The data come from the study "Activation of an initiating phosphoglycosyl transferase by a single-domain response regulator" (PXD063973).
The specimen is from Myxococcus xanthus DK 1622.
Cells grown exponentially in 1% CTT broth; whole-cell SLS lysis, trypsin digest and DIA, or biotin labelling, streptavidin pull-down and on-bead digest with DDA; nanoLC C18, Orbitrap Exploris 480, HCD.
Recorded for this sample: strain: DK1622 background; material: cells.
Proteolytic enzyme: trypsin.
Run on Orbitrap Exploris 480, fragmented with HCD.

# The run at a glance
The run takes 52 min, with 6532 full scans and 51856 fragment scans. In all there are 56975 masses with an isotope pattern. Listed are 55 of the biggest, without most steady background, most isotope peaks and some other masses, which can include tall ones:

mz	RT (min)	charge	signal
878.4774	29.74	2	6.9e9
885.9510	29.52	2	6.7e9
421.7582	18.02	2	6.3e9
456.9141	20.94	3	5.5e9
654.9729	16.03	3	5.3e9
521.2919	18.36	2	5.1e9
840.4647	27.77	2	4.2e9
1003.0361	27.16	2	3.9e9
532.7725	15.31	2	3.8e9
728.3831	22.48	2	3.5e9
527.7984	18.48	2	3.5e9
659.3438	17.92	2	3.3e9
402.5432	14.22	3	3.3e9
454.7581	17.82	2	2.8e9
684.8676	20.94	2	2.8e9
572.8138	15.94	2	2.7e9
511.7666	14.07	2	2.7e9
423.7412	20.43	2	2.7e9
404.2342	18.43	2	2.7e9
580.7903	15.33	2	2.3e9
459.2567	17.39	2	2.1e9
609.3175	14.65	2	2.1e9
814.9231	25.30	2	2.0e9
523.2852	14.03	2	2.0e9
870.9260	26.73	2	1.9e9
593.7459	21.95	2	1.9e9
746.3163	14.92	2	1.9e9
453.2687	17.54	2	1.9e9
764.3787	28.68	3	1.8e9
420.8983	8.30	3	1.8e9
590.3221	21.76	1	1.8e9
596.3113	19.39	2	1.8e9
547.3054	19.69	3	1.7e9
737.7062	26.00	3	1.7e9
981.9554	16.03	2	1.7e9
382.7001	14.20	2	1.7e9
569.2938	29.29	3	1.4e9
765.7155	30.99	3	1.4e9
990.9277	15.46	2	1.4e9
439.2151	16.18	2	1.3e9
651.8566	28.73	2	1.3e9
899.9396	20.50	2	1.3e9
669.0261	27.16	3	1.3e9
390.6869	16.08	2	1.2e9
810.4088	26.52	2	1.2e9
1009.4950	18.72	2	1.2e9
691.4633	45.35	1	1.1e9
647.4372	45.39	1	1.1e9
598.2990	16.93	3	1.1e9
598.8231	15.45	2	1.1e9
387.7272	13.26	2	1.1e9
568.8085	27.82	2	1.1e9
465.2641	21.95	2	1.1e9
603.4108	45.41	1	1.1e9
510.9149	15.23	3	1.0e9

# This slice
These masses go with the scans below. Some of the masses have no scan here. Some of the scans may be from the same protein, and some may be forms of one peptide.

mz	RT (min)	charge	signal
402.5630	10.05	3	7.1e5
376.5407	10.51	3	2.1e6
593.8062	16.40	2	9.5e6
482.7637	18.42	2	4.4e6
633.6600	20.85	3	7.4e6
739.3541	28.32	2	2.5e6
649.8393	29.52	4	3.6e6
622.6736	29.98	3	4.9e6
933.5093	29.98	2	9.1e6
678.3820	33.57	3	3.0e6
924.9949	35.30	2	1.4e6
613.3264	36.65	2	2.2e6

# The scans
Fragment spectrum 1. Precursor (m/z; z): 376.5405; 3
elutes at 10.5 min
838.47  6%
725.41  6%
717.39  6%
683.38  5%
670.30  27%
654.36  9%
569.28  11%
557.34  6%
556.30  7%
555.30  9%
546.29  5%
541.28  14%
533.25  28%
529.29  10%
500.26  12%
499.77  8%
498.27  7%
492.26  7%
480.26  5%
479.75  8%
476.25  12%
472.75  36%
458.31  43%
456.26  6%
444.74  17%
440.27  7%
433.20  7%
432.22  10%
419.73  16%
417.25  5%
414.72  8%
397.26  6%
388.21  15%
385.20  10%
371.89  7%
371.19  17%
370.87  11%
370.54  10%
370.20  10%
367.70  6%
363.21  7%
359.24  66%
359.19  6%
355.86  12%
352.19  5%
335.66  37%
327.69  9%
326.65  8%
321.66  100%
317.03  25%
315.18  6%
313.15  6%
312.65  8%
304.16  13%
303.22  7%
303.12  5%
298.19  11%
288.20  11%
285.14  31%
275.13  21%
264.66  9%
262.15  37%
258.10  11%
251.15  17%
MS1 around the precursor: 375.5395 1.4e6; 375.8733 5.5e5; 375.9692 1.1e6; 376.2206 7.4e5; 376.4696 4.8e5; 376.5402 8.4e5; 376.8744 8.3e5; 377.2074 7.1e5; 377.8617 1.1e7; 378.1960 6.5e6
Best hit: FRNDHVALR, 98%
Annotation: 288.20 [y2+] | 298.19 [y5++] | 326.65 [b5-H2O++] | 335.66 [b5++] | 359.24 [y3+] | 370.54 [precursor-H2O+++] | 370.87 [precursor-NH3+++] | 385.20 [b6++] | 458.31 [y4+] | 533.25 [b4+] | 670.30 [b5+]
Likely also present: SARPELTEAR/3 at m/z 377.20, with 315.18 [b3+] | 476.25 [y4+] | 541.28 [b5+] | 654.36 [b6+]

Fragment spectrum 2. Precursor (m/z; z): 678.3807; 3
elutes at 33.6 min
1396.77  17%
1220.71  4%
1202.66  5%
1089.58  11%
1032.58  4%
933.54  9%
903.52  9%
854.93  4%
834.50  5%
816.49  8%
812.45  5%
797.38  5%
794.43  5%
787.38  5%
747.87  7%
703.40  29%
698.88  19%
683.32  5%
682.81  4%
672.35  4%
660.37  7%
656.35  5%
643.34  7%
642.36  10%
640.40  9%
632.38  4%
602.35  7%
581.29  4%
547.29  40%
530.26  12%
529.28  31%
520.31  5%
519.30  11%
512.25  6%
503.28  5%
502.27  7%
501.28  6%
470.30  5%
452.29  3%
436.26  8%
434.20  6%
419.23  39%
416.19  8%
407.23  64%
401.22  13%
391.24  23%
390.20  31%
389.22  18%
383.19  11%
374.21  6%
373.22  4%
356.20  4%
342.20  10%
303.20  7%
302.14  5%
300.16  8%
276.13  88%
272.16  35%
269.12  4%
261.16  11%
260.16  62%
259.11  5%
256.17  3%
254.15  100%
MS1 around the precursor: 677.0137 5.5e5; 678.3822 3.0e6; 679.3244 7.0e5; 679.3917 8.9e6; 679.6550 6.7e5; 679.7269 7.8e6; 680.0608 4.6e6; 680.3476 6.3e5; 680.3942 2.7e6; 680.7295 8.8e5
Best hit: no reliable match

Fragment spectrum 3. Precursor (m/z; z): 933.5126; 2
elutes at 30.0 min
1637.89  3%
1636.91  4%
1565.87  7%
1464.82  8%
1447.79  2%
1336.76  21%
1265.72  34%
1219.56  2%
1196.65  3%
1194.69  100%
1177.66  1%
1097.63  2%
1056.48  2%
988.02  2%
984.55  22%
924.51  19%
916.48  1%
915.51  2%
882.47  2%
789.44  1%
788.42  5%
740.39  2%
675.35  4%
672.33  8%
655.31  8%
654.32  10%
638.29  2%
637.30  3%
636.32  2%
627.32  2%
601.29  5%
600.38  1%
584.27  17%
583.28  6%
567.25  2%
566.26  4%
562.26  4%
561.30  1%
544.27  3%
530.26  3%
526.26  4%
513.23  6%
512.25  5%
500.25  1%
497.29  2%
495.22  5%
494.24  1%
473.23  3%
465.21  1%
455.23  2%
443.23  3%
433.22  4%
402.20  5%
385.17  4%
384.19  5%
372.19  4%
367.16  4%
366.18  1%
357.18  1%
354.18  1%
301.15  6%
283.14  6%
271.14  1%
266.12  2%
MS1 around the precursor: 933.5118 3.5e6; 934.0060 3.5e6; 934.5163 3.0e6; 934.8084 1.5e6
Best hit: QTATQAAPLPVLLEGGGSR, 90%
Annotation: 283.14 [b3-H2O+] | 301.15 [b3+] | 357.18 [internal LEGG] | 372.19 [internal ATQA] | 384.19 [b4-H2O+] | 385.17 [b4-NH3+] | 402.20 [b4+] | 433.22 [y5+] | 512.25 [b5-H2O+] | 513.23 [b5-NH3+] | 530.26 [b5+] | 562.26 [y6+] | 583.28 [b6-H2O+] | 584.27 [b6-NH3+] | 601.29 [b6+] | 654.32 [b7-H2O+] | 655.31 [b7-NH3+] | 672.33 [b7+] | 675.35 [y7+] | 788.42 [y8+] | 882.47 [b9+] | 924.51 [precursor-H2O++] | 984.55 [y10+] | 1097.63 [y11+] | 1177.66 [y12-NH3+] | 1194.69 [y12+] | 1265.72 [y13+] | 1336.76 [y14+] | 1447.79 [y15-NH3+] | 1464.82 [y15+] | 1565.87 [y16+] | 1636.91 [y17+]

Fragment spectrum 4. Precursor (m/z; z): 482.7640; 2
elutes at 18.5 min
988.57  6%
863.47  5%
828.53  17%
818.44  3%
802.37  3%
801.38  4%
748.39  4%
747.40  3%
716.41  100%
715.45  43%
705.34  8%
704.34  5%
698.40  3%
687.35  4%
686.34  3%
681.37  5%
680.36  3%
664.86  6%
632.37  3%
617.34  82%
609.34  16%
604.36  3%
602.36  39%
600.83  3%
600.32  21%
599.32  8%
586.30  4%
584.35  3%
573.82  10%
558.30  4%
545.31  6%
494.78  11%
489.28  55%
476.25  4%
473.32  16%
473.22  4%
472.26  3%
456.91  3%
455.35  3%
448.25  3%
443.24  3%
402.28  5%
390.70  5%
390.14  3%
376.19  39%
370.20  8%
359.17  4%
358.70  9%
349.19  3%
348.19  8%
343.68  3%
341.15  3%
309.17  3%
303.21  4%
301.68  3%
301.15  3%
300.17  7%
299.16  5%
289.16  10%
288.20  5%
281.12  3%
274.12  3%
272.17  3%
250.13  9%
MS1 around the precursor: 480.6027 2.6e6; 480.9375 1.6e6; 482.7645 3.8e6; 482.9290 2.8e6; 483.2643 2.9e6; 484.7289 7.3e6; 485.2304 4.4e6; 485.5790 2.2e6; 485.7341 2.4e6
Best hit: TFVQLSGGR, 99%
Annotation: 289.16 [y3+] | 300.17 [y6-H2O++] | 309.17 [y6++] | 348.19 [b3+] | 358.70 [y7++] | 359.17 [y4-NH3+] | 376.19 [y4+] | 472.26 [y5-NH3+] | 476.25 [b4+] | 489.28 [y5+] | 599.32 [y6-H2O+] | 600.32 [y6-NH3+] | 617.34 [y6+] | 698.40 [y7-H2O+] | 716.41 [y7+] | 863.47 [y8+]

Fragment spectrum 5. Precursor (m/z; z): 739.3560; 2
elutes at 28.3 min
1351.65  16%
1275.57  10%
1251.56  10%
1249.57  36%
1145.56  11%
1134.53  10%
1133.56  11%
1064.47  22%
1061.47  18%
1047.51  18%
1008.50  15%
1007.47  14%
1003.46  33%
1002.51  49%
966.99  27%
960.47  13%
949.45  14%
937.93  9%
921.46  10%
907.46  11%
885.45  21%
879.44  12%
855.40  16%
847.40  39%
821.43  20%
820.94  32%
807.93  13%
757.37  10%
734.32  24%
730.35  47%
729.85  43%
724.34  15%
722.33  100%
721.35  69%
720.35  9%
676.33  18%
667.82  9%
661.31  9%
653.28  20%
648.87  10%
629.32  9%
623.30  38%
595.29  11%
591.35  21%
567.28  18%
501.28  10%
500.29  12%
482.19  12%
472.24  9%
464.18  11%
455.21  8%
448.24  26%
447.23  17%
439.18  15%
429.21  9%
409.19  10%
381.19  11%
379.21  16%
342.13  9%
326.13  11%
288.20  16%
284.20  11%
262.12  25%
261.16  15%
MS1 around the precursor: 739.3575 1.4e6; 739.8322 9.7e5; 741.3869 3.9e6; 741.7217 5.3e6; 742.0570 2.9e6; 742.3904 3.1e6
Best hit: LPEDPAPPEDVDAL, 85%
Annotation: 455.21 [b4+] | 623.30 [b6+] | 661.31 [y6+] | 720.35 [b7+] | 730.35 [precursor-H2O++] | 855.40 [y8+] | 1061.47 [b10+] | 1249.57 [y12-H2O+] | 1275.57 [b12+]

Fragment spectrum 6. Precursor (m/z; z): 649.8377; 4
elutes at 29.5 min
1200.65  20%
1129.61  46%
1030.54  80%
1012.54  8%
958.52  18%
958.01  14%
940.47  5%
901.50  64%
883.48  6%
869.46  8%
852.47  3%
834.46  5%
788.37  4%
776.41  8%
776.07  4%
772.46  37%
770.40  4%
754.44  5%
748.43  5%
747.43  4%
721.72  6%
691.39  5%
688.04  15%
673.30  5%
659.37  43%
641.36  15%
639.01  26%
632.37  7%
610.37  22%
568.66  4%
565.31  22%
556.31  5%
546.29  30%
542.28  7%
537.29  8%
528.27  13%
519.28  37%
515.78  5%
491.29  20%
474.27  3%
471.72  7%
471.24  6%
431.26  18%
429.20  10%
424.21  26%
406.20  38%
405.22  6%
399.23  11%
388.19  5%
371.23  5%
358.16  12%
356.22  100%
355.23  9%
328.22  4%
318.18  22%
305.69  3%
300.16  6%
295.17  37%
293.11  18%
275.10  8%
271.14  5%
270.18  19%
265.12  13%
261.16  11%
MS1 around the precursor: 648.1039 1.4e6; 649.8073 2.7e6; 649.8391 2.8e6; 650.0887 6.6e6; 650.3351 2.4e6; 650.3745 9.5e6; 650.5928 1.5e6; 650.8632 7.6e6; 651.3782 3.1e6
Best hit: AAGAYTFPDAHLSAIYLSHPAGLPR, 90%
Annotation: 271.14 [b4+] | 305.69 [y6++] | 610.37 [y6+] | 639.01 [y18+++] | 688.04 [y19+++] | 691.39 [y13++] | 721.72 [y20+++] | 747.43 [y7+] | 776.07 [y21+++] | 776.41 [y21+++ isotope] | 834.46 [y8+] | 958.01 [y18++] | 958.52 [y18++ isotope]
Likely also present: VAVEEILDIGNK/2 at m/z 650.36, with 261.16 [y2+] | 270.18 [b3+] | 318.18 [y3+] | 399.23 [b4+] | 431.26 [y4+] | 528.27 [b5+] | 546.29 [y5+] | 659.37 [y6+] | 754.44 [b7+] | 772.46 [y7+] | 869.46 [b8+] | 901.50 [y8+] | 1030.54 [y9+] | 1129.61 [y10+] | 1200.65 [y11+]

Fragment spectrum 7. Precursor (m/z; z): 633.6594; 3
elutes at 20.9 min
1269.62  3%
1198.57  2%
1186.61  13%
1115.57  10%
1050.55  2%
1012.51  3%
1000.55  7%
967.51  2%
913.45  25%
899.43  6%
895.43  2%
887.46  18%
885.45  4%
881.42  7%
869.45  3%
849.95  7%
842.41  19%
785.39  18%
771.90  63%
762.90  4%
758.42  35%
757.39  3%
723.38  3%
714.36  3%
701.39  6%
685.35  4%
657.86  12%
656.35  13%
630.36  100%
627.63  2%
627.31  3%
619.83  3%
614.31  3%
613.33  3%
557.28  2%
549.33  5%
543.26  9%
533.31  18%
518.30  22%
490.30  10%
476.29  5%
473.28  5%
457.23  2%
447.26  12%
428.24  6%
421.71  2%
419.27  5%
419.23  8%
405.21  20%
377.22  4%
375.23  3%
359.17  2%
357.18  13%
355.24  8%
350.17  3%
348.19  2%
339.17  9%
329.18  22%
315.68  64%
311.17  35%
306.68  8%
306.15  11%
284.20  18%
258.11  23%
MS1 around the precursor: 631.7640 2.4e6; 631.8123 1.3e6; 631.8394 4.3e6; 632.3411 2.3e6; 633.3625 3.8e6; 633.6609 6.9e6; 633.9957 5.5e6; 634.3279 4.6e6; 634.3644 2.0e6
Best hit: EAGVPMKADIEGAPGTSLR, 99%
Annotation: 258.11 [b3+] | 306.68 [y6-H2O++] | 315.68 [y6++] | 329.18 [a4+] | 339.17 [b4-H2O+] | 357.18 [b4+] | 375.23 [y3+] | 428.24 [internal PMKA] | 476.29 [y4+] | 533.31 [y5+] | 543.26 [internal PMKAD] | 613.33 [y6-NH3+] | 630.36 [y6+] | 656.35 [internal PMKADI] | 657.86 [y13++] | 701.39 [y7+] | 714.36 [y14-H2O++] | 723.38 [y14++] | 758.42 [y8+] | 762.90 [y15-H2O++] | 771.90 [y15++] | 849.95 [y17++] | 869.45 [y9-H2O+] | 881.42 [b9-H2O+] | 887.46 [y9+] | 899.43 [b9+] | 1000.55 [y10+] | 1012.51 [b10+] | 1115.57 [y11+] | 1186.61 [y12+] | 1198.57 [b12+] | 1269.62 [b13+]

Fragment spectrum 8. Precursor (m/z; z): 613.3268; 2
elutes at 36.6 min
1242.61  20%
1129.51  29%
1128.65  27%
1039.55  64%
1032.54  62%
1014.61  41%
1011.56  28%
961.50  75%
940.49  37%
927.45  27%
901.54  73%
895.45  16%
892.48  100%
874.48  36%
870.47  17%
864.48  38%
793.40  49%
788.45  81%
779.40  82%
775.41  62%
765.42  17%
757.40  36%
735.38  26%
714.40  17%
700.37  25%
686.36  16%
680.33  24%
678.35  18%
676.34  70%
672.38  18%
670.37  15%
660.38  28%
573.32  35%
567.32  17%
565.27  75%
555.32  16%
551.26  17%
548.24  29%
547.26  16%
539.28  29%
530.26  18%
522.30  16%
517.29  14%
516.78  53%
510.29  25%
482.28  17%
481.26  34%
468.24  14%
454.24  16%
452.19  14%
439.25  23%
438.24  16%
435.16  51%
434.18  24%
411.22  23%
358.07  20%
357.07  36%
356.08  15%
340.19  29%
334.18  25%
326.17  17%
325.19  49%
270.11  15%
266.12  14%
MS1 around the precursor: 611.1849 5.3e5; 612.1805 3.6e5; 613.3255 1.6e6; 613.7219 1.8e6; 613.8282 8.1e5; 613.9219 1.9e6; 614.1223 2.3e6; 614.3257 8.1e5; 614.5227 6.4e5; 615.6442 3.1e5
Best hit: VPELAGPDLFPA, 99%
Annotation: 326.17 [b3+] | 334.18 [y3+] | 439.25 [b4+] | 510.29 [b5+] | 567.32 [b6+] | 779.40 [b8+] | 864.48 [a9+] | 874.48 [b9-H2O+] | 892.48 [b9+] | 1011.56 [a10+] | 1039.55 [b10+]
Likely also present: QHDALLGAEDPKLSEMALLASVVHTYQK/5 at m/z 613.72, with 266.12 [b2+] | 438.24 [y3+] | 452.19 [b4+] | 539.28 [y4+] | 565.27 [b5+] | 676.34 [y5+] | 735.38 [b7+] | 775.41 [y6+]

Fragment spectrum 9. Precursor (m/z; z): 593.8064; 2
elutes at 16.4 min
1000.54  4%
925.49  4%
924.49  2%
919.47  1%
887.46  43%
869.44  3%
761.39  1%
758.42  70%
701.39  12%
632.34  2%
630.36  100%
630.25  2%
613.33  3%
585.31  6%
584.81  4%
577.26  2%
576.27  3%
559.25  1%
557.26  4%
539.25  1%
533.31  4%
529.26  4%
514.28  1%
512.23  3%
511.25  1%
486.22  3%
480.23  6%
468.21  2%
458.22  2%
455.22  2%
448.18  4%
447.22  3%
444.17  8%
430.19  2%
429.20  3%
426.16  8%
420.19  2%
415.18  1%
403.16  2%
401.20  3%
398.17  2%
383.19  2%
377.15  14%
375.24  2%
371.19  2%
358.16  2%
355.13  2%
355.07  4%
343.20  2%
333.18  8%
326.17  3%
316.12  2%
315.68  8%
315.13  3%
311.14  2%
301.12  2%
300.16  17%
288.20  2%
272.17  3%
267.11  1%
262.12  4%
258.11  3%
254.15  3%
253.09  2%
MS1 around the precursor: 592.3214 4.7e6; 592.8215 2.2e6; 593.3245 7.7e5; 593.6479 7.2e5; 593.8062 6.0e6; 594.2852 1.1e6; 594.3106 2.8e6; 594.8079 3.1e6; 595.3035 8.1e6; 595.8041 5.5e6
Compared with scan 7, this peptide measures about 712.36 Da lighter. Recurring here: that scan's y3+, y5+, y6+, y6++, y7+, y8+, y9+ and y10+. Shifted by that mass: that scan's b10+ to 300.16 (b3+ here), b12+ to 486.22 (b5+ here), b13+ to 557.26 (b6+ here).
Best hit: ADIEGAPGTSLR, 99%
Annotation: 258.11 [internal EGA] | 288.20 [y2+] | 300.16 [b3+] | 315.68 [y6++] | 358.16 [internal DIE] | 371.19 [internal IEGA] | 375.24 [y3+] | 401.20 [a4+] | 415.18 [internal DIEG] | 429.20 [b4+] | 458.22 [a5+] | 468.21 [b5-H2O+] | 486.22 [b5+] | 529.26 [a6+] | 533.31 [y5+] | 539.25 [b6-H2O+] | 557.26 [b6+] | 613.33 [y6-NH3+] | 630.36 [y6+] | 701.39 [y7+] | 758.42 [y8+] | 869.44 [y9-H2O+] | 887.46 [y9+] | 1000.54 [y10+]

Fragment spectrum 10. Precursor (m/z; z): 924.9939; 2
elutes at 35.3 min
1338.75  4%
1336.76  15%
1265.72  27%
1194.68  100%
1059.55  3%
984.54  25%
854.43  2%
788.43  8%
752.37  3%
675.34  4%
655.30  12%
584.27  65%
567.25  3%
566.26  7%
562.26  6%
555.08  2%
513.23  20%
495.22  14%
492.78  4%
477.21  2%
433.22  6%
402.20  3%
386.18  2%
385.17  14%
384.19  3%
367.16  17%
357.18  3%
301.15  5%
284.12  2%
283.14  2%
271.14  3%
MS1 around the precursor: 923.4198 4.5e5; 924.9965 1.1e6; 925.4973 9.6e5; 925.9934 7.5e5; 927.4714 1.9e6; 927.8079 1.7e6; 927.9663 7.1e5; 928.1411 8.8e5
Relative to scan 3, the neutral mass is about 17.04 Da lighter. Shared peaks include that scan's y5+, y6+, y7+, y8+, y10+, y12+, y13+ and y14+. Moved by the same mass: scan 3's b3+ to 284.12, b6+ to 584.27, b7+ to 655.30.
Best hit: [Gln->pyro-Glu]-QTATQAAPLPVLLEGGGSR, 99%
Annotation: 271.14 [internal QAA] | 283.14 [internal ATQ-H2O] | 284.12 [b3+] | 301.15 [internal ATQ] | 367.16 [b4-H2O+] | 385.17 [b4+] | 402.20 [internal TATQ] | 433.22 [y5+] | 492.78 [y10++] | 495.22 [b5-H2O+] | 513.23 [b5+] | 562.26 [y6+] | 566.26 [b6-H2O+] | 567.25 [b6-NH3+] | 584.27 [b6+] | 655.30 [b7+] | 675.34 [y7+] | 752.37 [b8+] | 788.43 [y8+] | 984.54 [y10+] | 1194.68 [y12+] | 1265.72 [y13+] | 1336.76 [y14+]

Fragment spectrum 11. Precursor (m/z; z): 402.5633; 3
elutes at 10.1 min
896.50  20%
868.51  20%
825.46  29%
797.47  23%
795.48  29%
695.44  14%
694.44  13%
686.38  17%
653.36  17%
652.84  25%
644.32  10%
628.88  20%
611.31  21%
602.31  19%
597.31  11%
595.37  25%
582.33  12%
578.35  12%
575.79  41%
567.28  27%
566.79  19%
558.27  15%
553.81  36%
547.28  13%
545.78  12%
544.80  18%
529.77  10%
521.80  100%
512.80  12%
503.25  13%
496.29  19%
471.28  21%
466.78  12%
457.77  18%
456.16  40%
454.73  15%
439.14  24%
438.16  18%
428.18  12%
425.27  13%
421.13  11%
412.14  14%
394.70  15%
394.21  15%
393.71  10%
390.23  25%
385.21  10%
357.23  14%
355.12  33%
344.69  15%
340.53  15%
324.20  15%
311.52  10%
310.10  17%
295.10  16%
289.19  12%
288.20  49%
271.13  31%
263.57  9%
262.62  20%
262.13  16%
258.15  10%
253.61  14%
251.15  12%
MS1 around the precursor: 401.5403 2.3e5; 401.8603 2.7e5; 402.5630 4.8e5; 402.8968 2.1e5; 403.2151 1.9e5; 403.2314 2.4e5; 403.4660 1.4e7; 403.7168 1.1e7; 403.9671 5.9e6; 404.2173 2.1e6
Best hit: VSSHTVVAHIR, 99%
Annotation: 288.20 [y2+] | 311.52 [y8+++] | 340.53 [y9+++] | 425.27 [y3+] | 457.77 [y8-H2O++] | 466.78 [y8++] | 496.29 [y4+] | 544.80 [y10-H2O++] | 553.81 [y10++] | 578.35 [y5-NH3+] | 595.37 [y5+] | 611.31 [b6+] | 694.44 [y6+] | 795.48 [y7+]
Likely also present: C[Carbamidomethyl]GHTITVRPAGATAAK/4 at m/z 403.47, with 289.19 [y3+] | 355.12 [b3+] | 390.23 [y4+] | 456.16 [b4+] | 686.38 [y8+]

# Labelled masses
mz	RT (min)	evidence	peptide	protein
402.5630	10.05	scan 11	VSSHTVVAHIR	Class II glutamine amidotransferase domain protein (Q1D4A4)
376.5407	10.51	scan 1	FRNDHVALR	2-oxoadipate dioxygenase/decarboxylase (Q1DFG8)
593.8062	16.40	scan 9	ADIEGAPGTSLR	2-oxoadipate dioxygenase/decarboxylase (Q1DFG8)
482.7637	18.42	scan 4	TFVQLSGGR	2-oxoadipate dioxygenase/decarboxylase (Q1DFG8)
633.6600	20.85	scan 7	EAGVPMKADIEGAPGTSLR	2-oxoadipate dioxygenase/decarboxylase (Q1DFG8)
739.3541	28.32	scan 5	LPEDPAPPEDVDAL	2-oxoadipate dioxygenase/decarboxylase (Q1DFG8)
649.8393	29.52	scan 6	AAGAYTFPDAHLSAIYLSHPAGLPR	2-oxoadipate dioxygenase/decarboxylase (Q1DFG8)
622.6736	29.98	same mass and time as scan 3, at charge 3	QTATQAAPLPVLLEGGGSR	2-oxoadipate dioxygenase/decarboxylase (Q1DFG8)
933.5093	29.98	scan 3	QTATQAAPLPVLLEGGGSR	2-oxoadipate dioxygenase/decarboxylase (Q1DFG8)
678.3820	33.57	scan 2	unlabelled	-
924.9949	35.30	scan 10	[Gln->pyro-Glu]-QTATQAAPLPVLLEGGGSR	2-oxoadipate dioxygenase/decarboxylase (Q1DFG8)
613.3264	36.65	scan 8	VPELAGPDLFPA	Class II glutamine amidotransferase domain protein (Q1D4A4)

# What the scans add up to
- Scans 1, 3, 4, 5, 6, 7, 9 and 10: 7 peptides of 2-oxoadipate dioxygenase/decarboxylase (MXAN_0331, Q1DFG8). These scans cover residues 26-43, 66-90, 112-125 and 179-216 of its 251 residues.
- Scans 8 and 11: 2 peptides of Class II glutamine amidotransferase domain protein (MXAN_4346, Q1D4A4). These scans cover residues 70-80 and 266-277 of its 277 residues.